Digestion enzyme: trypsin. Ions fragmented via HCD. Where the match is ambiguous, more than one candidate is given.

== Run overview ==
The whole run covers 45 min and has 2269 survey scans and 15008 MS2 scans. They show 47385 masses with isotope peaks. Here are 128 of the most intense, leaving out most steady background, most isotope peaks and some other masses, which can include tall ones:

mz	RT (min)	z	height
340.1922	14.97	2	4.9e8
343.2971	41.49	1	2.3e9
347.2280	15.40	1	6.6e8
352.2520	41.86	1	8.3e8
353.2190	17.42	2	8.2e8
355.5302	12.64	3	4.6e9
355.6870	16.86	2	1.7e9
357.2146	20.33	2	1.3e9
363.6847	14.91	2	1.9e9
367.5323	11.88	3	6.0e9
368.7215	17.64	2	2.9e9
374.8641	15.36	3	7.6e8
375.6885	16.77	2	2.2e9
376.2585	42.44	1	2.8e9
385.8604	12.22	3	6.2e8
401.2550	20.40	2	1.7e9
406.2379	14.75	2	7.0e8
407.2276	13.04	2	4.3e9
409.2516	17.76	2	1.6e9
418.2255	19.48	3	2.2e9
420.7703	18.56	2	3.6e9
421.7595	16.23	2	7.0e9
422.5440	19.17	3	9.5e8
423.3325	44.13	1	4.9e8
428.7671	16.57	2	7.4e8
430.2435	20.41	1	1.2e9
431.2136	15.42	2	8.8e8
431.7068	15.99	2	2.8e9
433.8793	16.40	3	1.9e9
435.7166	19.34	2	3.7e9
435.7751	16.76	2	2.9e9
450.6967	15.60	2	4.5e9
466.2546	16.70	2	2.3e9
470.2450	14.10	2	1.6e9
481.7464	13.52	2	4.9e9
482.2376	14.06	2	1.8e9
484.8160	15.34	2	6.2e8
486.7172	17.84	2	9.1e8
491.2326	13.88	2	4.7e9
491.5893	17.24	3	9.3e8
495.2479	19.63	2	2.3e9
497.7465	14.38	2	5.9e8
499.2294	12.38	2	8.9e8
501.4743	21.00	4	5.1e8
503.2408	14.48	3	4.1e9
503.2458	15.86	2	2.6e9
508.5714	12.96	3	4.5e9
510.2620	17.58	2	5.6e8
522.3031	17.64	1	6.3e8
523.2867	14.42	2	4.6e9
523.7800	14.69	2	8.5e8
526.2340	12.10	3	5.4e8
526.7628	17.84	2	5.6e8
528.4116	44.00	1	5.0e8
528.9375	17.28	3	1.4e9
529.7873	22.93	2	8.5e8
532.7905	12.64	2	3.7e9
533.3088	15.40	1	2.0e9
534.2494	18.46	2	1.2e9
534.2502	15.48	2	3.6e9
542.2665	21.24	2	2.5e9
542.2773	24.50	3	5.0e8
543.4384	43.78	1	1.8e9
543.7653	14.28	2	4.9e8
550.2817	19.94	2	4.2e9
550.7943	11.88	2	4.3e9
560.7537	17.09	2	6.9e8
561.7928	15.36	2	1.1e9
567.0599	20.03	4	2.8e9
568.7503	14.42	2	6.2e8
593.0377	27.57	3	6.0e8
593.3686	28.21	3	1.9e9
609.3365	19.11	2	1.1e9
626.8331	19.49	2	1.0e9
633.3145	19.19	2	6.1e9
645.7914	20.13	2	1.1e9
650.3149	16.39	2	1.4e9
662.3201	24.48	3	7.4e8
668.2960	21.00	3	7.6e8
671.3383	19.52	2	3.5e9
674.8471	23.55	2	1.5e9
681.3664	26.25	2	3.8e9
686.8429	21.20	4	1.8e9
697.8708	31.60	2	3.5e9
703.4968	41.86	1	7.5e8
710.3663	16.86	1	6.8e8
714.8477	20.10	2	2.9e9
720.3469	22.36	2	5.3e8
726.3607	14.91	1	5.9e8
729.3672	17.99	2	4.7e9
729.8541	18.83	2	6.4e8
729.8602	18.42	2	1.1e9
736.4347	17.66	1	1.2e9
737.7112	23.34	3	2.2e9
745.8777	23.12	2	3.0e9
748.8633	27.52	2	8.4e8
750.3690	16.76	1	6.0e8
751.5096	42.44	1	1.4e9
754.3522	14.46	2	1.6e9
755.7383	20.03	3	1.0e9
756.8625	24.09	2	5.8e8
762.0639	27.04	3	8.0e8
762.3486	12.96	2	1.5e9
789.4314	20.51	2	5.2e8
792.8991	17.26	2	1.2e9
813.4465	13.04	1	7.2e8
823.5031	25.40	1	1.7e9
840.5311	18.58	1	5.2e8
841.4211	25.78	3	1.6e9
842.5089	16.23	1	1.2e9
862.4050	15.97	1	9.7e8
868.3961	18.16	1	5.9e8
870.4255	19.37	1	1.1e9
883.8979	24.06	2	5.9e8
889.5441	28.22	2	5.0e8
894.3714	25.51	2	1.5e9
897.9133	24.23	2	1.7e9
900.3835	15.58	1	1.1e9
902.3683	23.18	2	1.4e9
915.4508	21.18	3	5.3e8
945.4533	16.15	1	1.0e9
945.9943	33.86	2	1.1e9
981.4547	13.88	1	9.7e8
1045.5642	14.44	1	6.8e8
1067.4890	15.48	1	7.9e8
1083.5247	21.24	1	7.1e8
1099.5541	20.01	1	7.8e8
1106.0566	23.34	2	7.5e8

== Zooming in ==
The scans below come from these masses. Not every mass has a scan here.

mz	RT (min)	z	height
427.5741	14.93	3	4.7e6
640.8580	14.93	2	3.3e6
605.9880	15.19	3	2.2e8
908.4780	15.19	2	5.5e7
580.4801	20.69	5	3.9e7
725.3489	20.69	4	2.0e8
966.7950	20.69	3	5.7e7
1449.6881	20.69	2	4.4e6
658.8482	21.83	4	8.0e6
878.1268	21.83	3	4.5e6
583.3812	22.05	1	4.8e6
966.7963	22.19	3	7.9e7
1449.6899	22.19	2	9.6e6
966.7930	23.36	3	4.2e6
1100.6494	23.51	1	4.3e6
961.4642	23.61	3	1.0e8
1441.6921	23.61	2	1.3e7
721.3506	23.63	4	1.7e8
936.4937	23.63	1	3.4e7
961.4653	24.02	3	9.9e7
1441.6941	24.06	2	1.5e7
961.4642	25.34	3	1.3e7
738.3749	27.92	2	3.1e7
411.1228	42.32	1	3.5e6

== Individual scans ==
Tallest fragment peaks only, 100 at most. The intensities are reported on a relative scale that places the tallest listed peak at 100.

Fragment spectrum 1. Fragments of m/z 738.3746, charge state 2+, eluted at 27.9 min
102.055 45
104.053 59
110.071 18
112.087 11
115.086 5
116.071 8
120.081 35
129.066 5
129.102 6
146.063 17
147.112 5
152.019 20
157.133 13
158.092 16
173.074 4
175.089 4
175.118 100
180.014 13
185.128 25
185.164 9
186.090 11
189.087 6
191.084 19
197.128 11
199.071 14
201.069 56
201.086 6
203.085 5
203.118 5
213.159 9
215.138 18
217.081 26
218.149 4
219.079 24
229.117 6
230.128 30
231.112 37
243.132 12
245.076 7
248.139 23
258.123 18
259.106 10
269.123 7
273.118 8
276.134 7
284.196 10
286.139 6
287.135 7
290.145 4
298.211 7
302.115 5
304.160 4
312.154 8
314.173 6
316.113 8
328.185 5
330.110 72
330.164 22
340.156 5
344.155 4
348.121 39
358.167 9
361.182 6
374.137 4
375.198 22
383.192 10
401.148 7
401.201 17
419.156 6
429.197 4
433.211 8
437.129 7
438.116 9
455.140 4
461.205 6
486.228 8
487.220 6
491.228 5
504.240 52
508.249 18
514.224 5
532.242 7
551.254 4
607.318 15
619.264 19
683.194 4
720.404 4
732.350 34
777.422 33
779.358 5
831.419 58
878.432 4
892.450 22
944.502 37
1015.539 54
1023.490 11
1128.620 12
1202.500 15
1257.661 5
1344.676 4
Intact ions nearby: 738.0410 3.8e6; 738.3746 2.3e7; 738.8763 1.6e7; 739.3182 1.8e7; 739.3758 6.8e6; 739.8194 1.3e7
Peptide matches:
  MSEIAIVLDEAER | secure, 99%
Marked peaks: 102.06 [immonium E], 104.05 [immonium M], 112.09 [immonium R-NH3], 157.13 [internal-IA-CO], 158.09 [y1-NH3], 175.12 [y1], 185.13 [internal-IA], 185.16 [internal-IV-CO], 189.09 [internal-SE-CO], 191.08 [a2], 199.07 [internal-SE-H2O], 201.07 [b2-H2O], 201.09 [internal-EA], 213.16 [internal-IV], 215.14 [internal-EI-CO], 217.08 [internal-SE], 219.08 [b2], 229.12 [internal-LD], 243.13 [internal-EI], 245.08 [internal-DE], 284.20 [internal-AIV], 287.14 [y2-NH3], 298.21 [internal-IAI], 304.16 [y2], 312.15 [internal-SEI-H2O], 316.11 [internal-DEA], 328.19 [internal-VLD], 330.11 [b3-H2O], 330.16 [internal-SEI], 348.12 [b3], 358.17 [y3-NH3], 375.20 [y3], 401.20 [internal-SEIA], 429.20 [internal-LDEA], 433.21 [a4], 461.21 [b4], 486.23 [y4-H2O], 504.24 [y4], 532.24 [b5], 619.26 [y5], 732.35 [y6], 831.42 [y7], 944.50 [y8], 1015.54 [y9], 1128.62 [y10], 1257.66 [y11]

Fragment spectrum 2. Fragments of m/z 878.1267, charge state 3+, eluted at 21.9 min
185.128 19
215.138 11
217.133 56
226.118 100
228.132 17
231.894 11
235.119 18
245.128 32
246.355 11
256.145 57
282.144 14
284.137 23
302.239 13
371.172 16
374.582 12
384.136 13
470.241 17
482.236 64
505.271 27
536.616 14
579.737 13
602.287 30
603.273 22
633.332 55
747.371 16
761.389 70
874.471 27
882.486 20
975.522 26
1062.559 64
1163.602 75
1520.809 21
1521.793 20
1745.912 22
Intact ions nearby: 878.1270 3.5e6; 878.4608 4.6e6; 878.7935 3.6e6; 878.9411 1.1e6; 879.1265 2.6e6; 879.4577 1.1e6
Peptide matches:
  EDKPTTSKPGAPFITSTLQQAASTR | probable, 90%
Marked peaks: 226.12 [internal-PGA], 371.17 [b7-H2O^2], 470.24 [internal-PGAPF], 505.27 [y5], 633.33 [y6], 761.39 [y7], 874.47 [y8], 975.52 [y9], 1062.56 [y10], 1163.60 [y11], 1520.81 [y14], 1745.91 [y17]

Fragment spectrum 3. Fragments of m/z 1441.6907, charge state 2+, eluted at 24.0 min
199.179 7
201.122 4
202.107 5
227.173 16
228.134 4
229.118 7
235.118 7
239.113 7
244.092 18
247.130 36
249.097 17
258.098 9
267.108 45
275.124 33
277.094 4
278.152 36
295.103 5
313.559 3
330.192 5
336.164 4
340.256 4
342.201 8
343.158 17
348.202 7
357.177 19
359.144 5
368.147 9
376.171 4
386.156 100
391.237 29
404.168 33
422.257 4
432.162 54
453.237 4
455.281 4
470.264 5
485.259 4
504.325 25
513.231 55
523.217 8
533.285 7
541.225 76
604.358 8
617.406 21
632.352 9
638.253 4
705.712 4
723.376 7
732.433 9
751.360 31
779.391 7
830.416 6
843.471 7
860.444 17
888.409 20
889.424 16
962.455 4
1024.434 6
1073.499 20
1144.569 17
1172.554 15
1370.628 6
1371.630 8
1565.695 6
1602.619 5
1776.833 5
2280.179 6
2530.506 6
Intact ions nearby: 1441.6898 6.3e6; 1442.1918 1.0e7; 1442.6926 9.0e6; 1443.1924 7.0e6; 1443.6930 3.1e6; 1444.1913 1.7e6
Peptide matches:
  HEHHPLHGQVMDEQTM[Oxidation]VQDILLMK | uncertain, 55%
  HEHHPLHGQVM[Oxidation]DEQTMVQDILLMK | uncertain, 45%
The fragments leave the site open.
Marked peaks, taking the likeliest candidate: 199.18 [internal-IL-CO], 201.12 [internal-DI-CO], 227.17 [internal-IL], 228.13 [internal-QV], 229.12 [internal-DI], 235.12 [internal-HP], 239.11 [a2], 244.09 [internal-QD], 247.13 [internal-HH-CO], 249.10 [b2-H2O], 267.11 [b2], 275.12 [internal-HH], 278.15 [y2], 340.26 [internal-ILL], 342.20 [internal-DIL], 343.16 [internal-VQD], 348.20 [internal-HPL], 357.18 [internal-QDI], 376.17 [a3], 386.16 [b3-H2O], 391.24 [y3], 404.17 [b3], 485.26 [internal-HHPL], 504.33 [y4], 513.23 [a4], 523.22 [b4-H2O], 533.29 [internal-PLHGQ], 541.23 [b4], 617.41 [y5], 632.35 [internal-PLHGQV], 732.43 [y6], 751.36 [b6], 843.47 [y7-NH3], 888.41 [b7], 1073.50 [b9], 1144.57 [a10], 1172.55 [b10]

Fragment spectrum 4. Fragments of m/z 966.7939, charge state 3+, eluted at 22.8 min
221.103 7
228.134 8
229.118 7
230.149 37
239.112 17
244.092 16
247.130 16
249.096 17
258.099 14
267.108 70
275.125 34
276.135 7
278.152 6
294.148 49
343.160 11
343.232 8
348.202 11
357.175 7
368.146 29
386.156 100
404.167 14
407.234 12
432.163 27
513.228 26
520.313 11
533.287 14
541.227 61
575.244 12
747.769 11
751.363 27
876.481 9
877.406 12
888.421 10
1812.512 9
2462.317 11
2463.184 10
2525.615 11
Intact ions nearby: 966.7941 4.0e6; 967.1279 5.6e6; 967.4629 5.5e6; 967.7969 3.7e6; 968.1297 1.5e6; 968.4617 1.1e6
Peptide matches:
  HEHHPLHGQVMDEQTM[Oxidation]VQDILLM[Oxidation]K | uncertain, 55%
  HEHHPLHGQVM[Oxidation]DEQTMVQDILLM[Oxidation]K | outside chance, 35%
The fragments leave the site open.
Marked peaks, taking the likeliest candidate: 228.13 [internal-QV], 229.12 [internal-DI], 230.15 [y2-CH4SO], 239.11 [a2], 244.09 [internal-QD], 247.13 [internal-HH-CO], 249.10 [b2-H2O], 267.11 [b2], 275.13 [internal-HH], 276.14 [y2-H2O], 294.15 [y2], 343.16 [internal-VQD], 343.23 [y3-CH4SO], 348.20 [internal-HPL], 357.18 [internal-QDI], 386.16 [b3-H2O], 404.17 [b3], 407.23 [y3], 513.23 [a4], 520.31 [y4], 541.23 [b4], 751.36 [b6], 876.48 [y7], 888.42 [b7]

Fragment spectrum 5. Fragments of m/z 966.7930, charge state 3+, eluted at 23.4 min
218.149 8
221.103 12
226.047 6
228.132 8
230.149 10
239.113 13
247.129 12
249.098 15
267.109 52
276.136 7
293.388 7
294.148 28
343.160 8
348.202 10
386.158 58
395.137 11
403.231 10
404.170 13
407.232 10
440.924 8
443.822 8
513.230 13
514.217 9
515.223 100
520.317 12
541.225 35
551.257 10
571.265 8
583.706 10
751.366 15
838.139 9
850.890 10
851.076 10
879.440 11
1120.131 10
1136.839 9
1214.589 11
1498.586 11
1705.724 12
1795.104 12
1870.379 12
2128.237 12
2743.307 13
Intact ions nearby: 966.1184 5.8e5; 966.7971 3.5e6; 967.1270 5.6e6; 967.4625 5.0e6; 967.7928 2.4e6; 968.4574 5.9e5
Peptide matches:
  HEHHPLHGQVMDEQTM[Oxidation]VQDILLM[Oxidation]K | uncertain, 60%
  HEHHPLHGQVM[Oxidation]DEQTMVQDILLM[Oxidation]K | outside chance, 25%
The fragments leave the site open.
Marked peaks, taking the likeliest candidate: 230.15 [y2-CH4SO], 239.11 [a2], 249.10 [b2-H2O], 267.11 [b2], 276.14 [y2-H2O], 294.15 [y2], 343.16 [internal-VQD], 348.20 [internal-HPL], 386.16 [b3-H2O], 404.17 [b3], 407.23 [y3], 513.23 [a4], 520.32 [y4], 541.23 [b4], 751.37 [b6], 2743.31 [y23-H2O]

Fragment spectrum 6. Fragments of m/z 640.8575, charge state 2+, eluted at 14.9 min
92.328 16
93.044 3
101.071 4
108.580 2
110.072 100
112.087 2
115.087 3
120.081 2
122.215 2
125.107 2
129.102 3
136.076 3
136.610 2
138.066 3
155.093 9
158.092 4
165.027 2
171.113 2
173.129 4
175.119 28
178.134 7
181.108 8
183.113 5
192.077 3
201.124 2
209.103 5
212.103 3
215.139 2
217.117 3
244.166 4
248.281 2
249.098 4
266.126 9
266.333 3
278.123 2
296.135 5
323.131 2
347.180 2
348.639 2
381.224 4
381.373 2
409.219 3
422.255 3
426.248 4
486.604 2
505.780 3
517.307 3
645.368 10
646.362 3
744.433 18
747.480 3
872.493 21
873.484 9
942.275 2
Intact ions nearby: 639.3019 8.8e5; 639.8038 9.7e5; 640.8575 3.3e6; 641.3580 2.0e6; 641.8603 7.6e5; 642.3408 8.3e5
Peptide matches:
  LSAHQVQQTLR | secure, 99%
Marked peaks: 101.07 [immonium Q], 110.07 [immonium H], 112.09 [immonium R-NH3], 158.09 [y1-NH3], 173.13 [a2], 175.12 [y1], 181.11 [internal-AH-CO], 183.11 [b2-H2O], 201.12 [b2], 209.10 [internal-AH], 215.14 [internal-TL], 244.17 [a3], 266.13 [internal-HQ], 278.12 [internal-SAH-H2O], 296.14 [internal-SAH], 381.22 [a4], 409.22 [b4], 517.31 [y4], 645.37 [y5], 744.43 [y6], 872.49 [y7]

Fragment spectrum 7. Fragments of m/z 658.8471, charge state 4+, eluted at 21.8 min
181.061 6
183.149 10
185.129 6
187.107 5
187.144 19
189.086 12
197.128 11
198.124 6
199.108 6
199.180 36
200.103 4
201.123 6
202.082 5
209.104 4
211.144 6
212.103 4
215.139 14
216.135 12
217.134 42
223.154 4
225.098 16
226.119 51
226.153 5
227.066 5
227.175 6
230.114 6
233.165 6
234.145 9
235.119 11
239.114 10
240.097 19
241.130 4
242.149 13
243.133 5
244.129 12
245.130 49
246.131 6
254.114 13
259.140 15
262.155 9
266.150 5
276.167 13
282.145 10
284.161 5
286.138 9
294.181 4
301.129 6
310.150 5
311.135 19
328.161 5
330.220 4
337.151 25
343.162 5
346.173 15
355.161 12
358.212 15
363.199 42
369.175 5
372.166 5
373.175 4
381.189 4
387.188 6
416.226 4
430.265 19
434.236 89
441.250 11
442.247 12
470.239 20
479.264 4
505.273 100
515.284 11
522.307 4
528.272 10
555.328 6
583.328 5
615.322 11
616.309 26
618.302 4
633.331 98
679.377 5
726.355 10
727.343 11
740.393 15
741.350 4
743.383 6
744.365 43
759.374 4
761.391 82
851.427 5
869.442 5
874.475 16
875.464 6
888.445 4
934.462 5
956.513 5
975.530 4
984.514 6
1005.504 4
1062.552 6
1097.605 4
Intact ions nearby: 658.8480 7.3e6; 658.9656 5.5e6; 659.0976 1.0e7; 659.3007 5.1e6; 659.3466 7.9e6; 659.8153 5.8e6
The same neutral mass as scan 2, in a different charge state and at about the same time. Shared peaks include that scan's y5, y6, y7, y8, y9 and y10.
Peptide matches:
  EDKPTTSKPGAPFITSTLQQAASTR | secure, 99%
Marked peaks: 187.14 [internal-IT-CO], 189.09 [internal-TS], 197.13 [internal-IT-H2O], 198.12 [internal-SK-H2O], 199.11 [internal-PT], 200.10 [internal-QA], 212.10 [internal-AAS-H2O], 215.14 [internal-IT], 216.14 [internal-SK], 217.13 [internal-PF-CO], 226.12 [internal-PGA], 226.15 [internal-KP], 227.07 [b2-H2O], 230.11 [internal-AAS], 242.15 [internal-LQ], 244.13 [internal-DK], 245.13 [internal-PF], 259.14 [y2-NH3], 276.17 [y2], 286.14 [b5^2], 328.16 [internal-QQA], 346.17 [y3-NH3], 355.16 [b3-H2O], 358.21 [internal-PFI], 363.20 [y3], 373.18 [b3], 387.19 [internal-PTTS], 416.23 [y4-H2O], 434.24 [y4], 470.24 [internal-PGAPF], 479.26 [y9-H2O^2], 505.27 [y5], 515.28 [internal-PTTSK], 583.33 [internal-PGAPFI], 615.32 [y6-H2O], 616.31 [y6-NH3], 633.33 [y6], 743.38 [y7-H2O], 744.37 [y7-NH3], 761.39 [y7], 869.44 [b8-H2O], 874.48 [y8], 975.53 [y9], 1062.55 [y10]

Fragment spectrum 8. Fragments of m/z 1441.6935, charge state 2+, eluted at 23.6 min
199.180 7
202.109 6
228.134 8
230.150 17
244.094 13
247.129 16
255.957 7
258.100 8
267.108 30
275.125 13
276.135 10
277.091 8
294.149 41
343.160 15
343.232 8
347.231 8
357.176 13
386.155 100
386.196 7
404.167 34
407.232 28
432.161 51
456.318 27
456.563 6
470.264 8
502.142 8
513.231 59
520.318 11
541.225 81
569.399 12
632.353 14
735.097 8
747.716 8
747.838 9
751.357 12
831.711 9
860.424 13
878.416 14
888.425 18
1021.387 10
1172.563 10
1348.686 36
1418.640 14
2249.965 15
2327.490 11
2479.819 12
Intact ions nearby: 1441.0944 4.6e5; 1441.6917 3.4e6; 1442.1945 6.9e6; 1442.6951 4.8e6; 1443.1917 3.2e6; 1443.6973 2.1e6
Peptide matches:
  HEHHPLHGQVMDEQTMVQDILLM[Oxidation]K | probable, 90%
Marked peaks: 228.13 [internal-QV], 230.15 [y2-CH4SO], 244.09 [internal-QD], 247.13 [internal-HH-CO], 267.11 [b2], 275.13 [internal-HH], 276.14 [y2-H2O], 294.15 [y2], 343.16 [internal-VQD], 343.23 [y3-CH4SO], 357.18 [internal-QDI], 386.16 [b3-H2O], 404.17 [b3], 407.23 [y3], 456.32 [y4-CH4SO], 513.23 [a4], 520.32 [y4], 541.23 [b4], 569.40 [y5-CH4SO], 632.35 [internal-PLHGQV], 751.36 [b6], 860.42 [a7], 888.43 [b7], 1172.56 [b10], 1418.64 [b12], 2249.97 [b19]

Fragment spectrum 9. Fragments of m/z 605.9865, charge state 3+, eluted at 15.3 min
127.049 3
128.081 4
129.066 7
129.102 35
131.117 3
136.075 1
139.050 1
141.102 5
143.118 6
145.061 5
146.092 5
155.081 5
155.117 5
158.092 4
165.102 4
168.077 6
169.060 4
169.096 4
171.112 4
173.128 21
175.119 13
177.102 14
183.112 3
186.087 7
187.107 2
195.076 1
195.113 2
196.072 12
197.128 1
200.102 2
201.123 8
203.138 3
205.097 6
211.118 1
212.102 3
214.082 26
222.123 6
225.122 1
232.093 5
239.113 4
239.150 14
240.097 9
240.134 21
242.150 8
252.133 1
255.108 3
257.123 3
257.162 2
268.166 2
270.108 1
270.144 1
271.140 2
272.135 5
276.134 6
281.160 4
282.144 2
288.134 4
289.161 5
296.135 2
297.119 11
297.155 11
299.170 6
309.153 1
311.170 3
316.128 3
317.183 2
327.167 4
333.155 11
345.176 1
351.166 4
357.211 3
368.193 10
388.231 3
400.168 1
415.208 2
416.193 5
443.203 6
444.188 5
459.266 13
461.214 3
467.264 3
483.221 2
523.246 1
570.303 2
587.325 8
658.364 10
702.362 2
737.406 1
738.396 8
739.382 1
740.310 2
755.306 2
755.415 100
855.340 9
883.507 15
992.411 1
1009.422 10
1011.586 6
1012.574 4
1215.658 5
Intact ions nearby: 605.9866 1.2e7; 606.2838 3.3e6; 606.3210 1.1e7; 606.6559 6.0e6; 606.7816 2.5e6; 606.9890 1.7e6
Peptide matches:
  GSSLQQGFQKPAQAVNR | secure, 99%
Marked peaks: 127.05 [b2-H2O], 145.06 [b2], 158.09 [y1-NH3], 175.12 [y1], 214.08 [b3-H2O], 232.09 [b3], 271.14 [internal-AQA], 272.14 [y2-NH3], 289.16 [y2], 297.16 [internal-PAQ], 299.17 [internal-QAV], 317.18 [a4], 327.17 [b4-H2O], 333.16 [internal-QGF], 345.18 [b4], 368.19 [internal-PAQA], 388.23 [y3], 459.27 [y4], 461.21 [internal-QQGF], 467.26 [internal-PAQAV], 570.30 [y5-NH3], 587.33 [y5], 658.36 [y6], 738.40 [y7-NH3], 755.42 [y7], 883.51 [y8], 1215.66 [y11]

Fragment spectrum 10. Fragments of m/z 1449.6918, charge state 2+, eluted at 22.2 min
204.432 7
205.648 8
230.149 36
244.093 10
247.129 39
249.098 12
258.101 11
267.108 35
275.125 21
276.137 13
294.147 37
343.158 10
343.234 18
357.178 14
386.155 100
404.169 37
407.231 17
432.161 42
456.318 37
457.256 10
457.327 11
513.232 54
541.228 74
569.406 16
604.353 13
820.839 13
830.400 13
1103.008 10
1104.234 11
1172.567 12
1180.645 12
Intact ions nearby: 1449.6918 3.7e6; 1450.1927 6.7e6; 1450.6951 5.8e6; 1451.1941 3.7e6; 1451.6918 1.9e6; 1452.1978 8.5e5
Peptide matches:
  HEHHPLHGQVMDEQTM[Oxidation]VQDILLM[Oxidation]K | uncertain, 45%
  HEHHPLHGQVM[Oxidation]DEQTMVQDILLM[Oxidation]K | uncertain, 45%
The fragments leave the site open.
Marked peaks, taking the likeliest candidate: 230.15 [y2-CH4SO], 244.09 [internal-QD], 247.13 [internal-HH-CO], 249.10 [b2-H2O], 267.11 [b2], 275.13 [internal-HH], 276.14 [y2-H2O], 294.15 [y2], 343.16 [internal-VQD], 343.23 [y3-CH4SO], 357.18 [internal-QDI], 386.16 [b3-H2O], 404.17 [b3], 407.23 [y3], 456.32 [y4-CH4SO], 513.23 [a4], 541.23 [b4], 1172.57 [b10]

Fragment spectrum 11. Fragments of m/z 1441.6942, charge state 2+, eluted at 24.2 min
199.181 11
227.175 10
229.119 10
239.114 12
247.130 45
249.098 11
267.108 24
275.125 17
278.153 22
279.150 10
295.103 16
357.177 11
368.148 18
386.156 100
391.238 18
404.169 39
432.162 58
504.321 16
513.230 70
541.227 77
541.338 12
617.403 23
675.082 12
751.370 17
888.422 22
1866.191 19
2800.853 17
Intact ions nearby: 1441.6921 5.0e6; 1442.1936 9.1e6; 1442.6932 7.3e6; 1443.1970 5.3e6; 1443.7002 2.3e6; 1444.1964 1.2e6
Same precursor as scan 8. A modification may sit on another residue here, which would move the fragments between the two sites. Shared peaks include scan 8's b2, b3, b4, b6 and b7.
Peptide matches:
  HEHHPLHGQVM[Oxidation]DEQTMVQDILLMK | uncertain, 55%
  HEHHPLHGQVMDEQTM[Oxidation]VQDILLMK | outside chance, 35%
The fragments leave the site open.
Marked peaks, taking the likeliest candidate: 199.18 [internal-IL-CO], 227.18 [internal-IL], 229.12 [internal-DI], 239.11 [a2], 247.13 [internal-HH-CO], 249.10 [b2-H2O], 267.11 [b2], 275.13 [internal-HH], 278.15 [y2], 357.18 [internal-QDI], 386.16 [b3-H2O], 391.24 [y3], 404.17 [b3], 504.32 [y4], 513.23 [a4], 541.23 [b4], 617.40 [y5], 751.37 [b6], 888.42 [b7]

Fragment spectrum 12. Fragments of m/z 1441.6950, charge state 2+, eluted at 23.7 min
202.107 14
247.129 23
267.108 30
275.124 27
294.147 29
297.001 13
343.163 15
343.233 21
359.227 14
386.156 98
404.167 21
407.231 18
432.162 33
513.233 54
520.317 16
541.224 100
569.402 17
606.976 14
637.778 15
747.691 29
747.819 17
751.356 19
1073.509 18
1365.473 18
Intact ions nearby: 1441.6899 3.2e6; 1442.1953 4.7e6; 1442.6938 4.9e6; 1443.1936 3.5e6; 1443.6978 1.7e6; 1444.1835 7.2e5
The same precursor as scan 8 and at about the same time. Recurring here: scan 8's b2, b3, b4, b6, y2, y3 and y4.
Peptide matches:
  HEHHPLHGQVMDEQTMVQDILLM[Oxidation]K | probable, 90%
Marked peaks: 247.13 [internal-HH-CO], 267.11 [b2], 275.12 [internal-HH], 294.15 [y2], 343.16 [internal-VQD], 343.23 [y3-CH4SO], 386.16 [b3-H2O], 404.17 [b3], 407.23 [y3], 513.23 [a4], 520.32 [y4], 541.22 [b4], 569.40 [y5-CH4SO], 751.36 [b6], 1073.51 [b9]

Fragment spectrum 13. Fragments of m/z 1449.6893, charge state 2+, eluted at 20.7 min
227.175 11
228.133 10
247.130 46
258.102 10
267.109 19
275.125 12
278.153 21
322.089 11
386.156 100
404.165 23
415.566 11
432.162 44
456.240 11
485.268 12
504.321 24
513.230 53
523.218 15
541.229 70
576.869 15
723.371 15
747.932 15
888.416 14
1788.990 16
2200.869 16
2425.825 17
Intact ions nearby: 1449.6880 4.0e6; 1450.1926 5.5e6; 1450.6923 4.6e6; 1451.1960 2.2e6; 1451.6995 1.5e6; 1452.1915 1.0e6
Compared with scan 12, this peptide measures about 15.99 Da heavier. Shared peaks include that scan's b2, b3 and b4.
Peptide matches:
  HEHHPLHGQVM[Oxidation]DEQTM[Oxidation]VQDILLMK | probable, 90%
Marked peaks: 227.18 [internal-IL], 228.13 [internal-QV], 247.13 [internal-HH-CO], 267.11 [b2], 275.13 [internal-HH], 278.15 [y2], 386.16 [b3-H2O], 404.17 [b3], 504.32 [y4], 513.23 [a4], 523.22 [b4-H2O], 541.23 [b4], 888.42 [b7]

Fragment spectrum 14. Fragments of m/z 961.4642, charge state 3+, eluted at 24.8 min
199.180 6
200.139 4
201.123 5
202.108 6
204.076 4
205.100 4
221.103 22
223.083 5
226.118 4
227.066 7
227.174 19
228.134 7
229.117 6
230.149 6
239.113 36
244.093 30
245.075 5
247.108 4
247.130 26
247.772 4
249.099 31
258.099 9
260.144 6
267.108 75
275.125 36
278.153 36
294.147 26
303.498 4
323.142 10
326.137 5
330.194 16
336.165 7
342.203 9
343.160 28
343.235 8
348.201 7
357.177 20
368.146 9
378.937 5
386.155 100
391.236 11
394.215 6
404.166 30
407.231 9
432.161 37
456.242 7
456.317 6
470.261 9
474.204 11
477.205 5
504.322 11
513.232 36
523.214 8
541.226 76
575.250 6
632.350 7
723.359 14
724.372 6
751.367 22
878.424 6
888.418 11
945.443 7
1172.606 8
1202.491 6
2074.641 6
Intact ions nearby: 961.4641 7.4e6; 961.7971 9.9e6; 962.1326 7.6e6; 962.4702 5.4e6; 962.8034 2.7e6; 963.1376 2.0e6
Same neutral mass as scan 8, in a different charge state. A modification may sit on another residue here, which would move the fragments between the two sites. Recurring here: that scan's b2, b3, b4, b6 and b7.
Peptide matches:
  HEHHPLHGQVMDEQTM[Oxidation]VQDILLMK | favoured, 65%
  HEHHPLHGQVM[Oxidation]DEQTMVQDILLMK | outside chance, 25%
The fragments leave the site open.
Marked peaks, taking the likeliest candidate: 199.18 [internal-IL-CO], 200.14 [internal-QV-CO], 201.12 [internal-DI-CO], 227.07 [internal-DE-H2O], 227.17 [internal-IL], 228.13 [internal-QV], 229.12 [internal-DI], 239.11 [a2], 244.09 [internal-QD], 245.08 [internal-DE], 247.13 [internal-HH-CO], 249.10 [b2-H2O], 260.14 [y2-H2O], 267.11 [b2], 275.13 [internal-HH], 278.15 [y2], 342.20 [internal-DIL], 343.16 [internal-VQD], 348.20 [internal-HPL], 357.18 [internal-QDI], 386.16 [b3-H2O], 391.24 [y3], 404.17 [b3], 456.24 [internal-VQDI], 470.26 [internal-QDIL], 474.20 [internal-QVMD], 504.32 [y4], 513.23 [a4], 523.21 [b4-H2O], 541.23 [b4], 632.35 [internal-PLHGQV], 751.37 [b6], 888.42 [b7], 945.44 [b8]

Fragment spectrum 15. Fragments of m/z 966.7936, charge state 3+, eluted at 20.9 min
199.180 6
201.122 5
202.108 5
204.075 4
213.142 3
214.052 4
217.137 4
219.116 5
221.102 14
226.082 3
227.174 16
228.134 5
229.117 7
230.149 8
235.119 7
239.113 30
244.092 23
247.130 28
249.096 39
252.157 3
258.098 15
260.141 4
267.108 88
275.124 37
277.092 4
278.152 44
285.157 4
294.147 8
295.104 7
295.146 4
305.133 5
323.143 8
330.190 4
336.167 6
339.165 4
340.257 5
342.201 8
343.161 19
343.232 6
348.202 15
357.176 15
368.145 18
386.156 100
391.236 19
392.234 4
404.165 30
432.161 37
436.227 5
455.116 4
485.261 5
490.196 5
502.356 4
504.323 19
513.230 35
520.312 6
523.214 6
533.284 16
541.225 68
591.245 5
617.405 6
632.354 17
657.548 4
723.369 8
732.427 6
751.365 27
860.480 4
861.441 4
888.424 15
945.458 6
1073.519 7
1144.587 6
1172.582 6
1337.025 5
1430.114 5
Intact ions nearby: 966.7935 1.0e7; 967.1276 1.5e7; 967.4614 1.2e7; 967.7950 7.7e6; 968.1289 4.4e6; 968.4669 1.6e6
Same neutral mass as scan 13, in a different charge state and at about the same time. The peaks in common include scan 13's b2, b3, b4, b7, y2 and y4.
Peptide matches:
  HEHHPLHGQVM[Oxidation]DEQTM[Oxidation]VQDILLMK | secure, 99%
Marked peaks: 199.18 [internal-IL-CO], 201.12 [internal-DI-CO], 227.17 [internal-IL], 228.13 [internal-QV], 229.12 [internal-DI], 235.12 [internal-HP], 239.11 [a2], 244.09 [internal-QD], 247.13 [internal-HH-CO], 249.10 [b2-H2O], 260.14 [y2-H2O], 267.11 [b2], 275.12 [internal-HH], 278.15 [y2], 285.16 [internal-GQV], 323.14 [internal-HGQ], 340.26 [internal-ILL], 342.20 [internal-DIL], 343.16 [internal-VQD], 348.20 [internal-HPL], 357.18 [internal-QDI], 386.16 [b3-H2O], 391.24 [y3], 404.17 [b3], 436.23 [internal-LHGQ], 485.26 [internal-HHPL], 490.20 [internal-QVM[Oxidation]D], 504.32 [y4], 513.23 [a4], 523.21 [b4-H2O], 533.28 [internal-PLHGQ], 541.23 [b4], 617.41 [y5], 632.35 [internal-PLHGQV], 723.37 [a6], 732.43 [y6], 751.37 [b6], 860.48 [y7], 888.42 [b7], 945.46 [b8], 1073.52 [b9], 1172.58 [b10]

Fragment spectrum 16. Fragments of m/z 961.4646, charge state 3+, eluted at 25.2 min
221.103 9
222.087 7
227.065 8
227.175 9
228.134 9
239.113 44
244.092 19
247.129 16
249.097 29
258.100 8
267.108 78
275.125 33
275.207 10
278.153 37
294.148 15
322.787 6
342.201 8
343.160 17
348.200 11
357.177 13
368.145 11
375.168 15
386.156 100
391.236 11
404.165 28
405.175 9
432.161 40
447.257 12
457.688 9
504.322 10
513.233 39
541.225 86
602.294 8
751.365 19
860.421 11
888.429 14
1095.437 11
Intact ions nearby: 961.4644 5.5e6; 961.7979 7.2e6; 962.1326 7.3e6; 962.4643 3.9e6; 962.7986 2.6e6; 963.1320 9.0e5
Same neutral mass as scan 8, at another charge, but 2 min later. A modification may sit on another residue here, which would move the fragments between the two sites. The peaks in common include that scan's b2, b3, b4, b6 and b7.
Peptide matches:
  HEHHPLHGQVMDEQTM[Oxidation]VQDILLMK | uncertain, 60%
  HEHHPLHGQVM[Oxidation]DEQTMVQDILLMK | outside chance, 30%
The fragments leave the site open.
Marked peaks, taking the likeliest candidate: 227.18 [internal-IL], 228.13 [internal-QV], 239.11 [a2], 244.09 [internal-QD], 247.13 [internal-HH-CO], 249.10 [b2-H2O], 267.11 [b2], 275.13 [internal-HH], 278.15 [y2], 342.20 [internal-DIL], 343.16 [internal-VQD], 348.20 [internal-HPL], 357.18 [internal-QDI], 375.17 [internal-M[Oxidation]VQ], 386.16 [b3-H2O], 391.24 [y3], 404.17 [b3], 504.32 [y4], 513.23 [a4], 541.23 [b4], 751.37 [b6], 860.42 [a7], 888.43 [b7]

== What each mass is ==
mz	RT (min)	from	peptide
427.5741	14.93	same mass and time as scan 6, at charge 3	LSAHQVQQTLR
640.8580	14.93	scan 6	LSAHQVQQTLR
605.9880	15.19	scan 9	GSSLQQGFQKPAQAVNR
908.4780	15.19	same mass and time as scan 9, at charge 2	GSSLQQGFQKPAQAVNR
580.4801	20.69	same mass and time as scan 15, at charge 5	HEHHPLHGQVM[Oxidation]DEQTM[Oxidation]VQDILLMK
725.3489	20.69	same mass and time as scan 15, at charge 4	HEHHPLHGQVM[Oxidation]DEQTM[Oxidation]VQDILLMK
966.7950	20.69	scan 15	HEHHPLHGQVM[Oxidation]DEQTM[Oxidation]VQDILLMK
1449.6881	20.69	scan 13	HEHHPLHGQVM[Oxidation]DEQTM[Oxidation]VQDILLMK
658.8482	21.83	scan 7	EDKPTTSKPGAPFITSTLQQAASTR
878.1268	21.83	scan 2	EDKPTTSKPGAPFITSTLQQAASTR
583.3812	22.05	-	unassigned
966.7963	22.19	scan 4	HEHHPLHGQVMDEQTM[Oxidation]VQDILLM[Oxidation]K (site uncertain)
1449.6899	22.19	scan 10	HEHHPLHGQVMDEQTM[Oxidation]VQDILLM[Oxidation]K (site uncertain)
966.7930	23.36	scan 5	HEHHPLHGQVMDEQTM[Oxidation]VQDILLM[Oxidation]K (site uncertain)
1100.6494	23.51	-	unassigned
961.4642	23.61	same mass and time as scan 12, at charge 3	HEHHPLHGQVMDEQTMVQDILLM[Oxidation]K
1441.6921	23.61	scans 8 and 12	HEHHPLHGQVMDEQTMVQDILLM[Oxidation]K
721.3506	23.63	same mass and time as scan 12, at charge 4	HEHHPLHGQVMDEQTMVQDILLM[Oxidation]K
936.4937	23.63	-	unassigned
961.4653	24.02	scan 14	HEHHPLHGQVMDEQTM[Oxidation]VQDILLMK (site uncertain)
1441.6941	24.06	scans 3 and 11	HEHHPLHGQVMDEQTM[Oxidation]VQDILLMK (site uncertain)
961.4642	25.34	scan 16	HEHHPLHGQVMDEQTM[Oxidation]VQDILLMK (site uncertain)
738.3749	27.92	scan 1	MSEIAIVLDEAER
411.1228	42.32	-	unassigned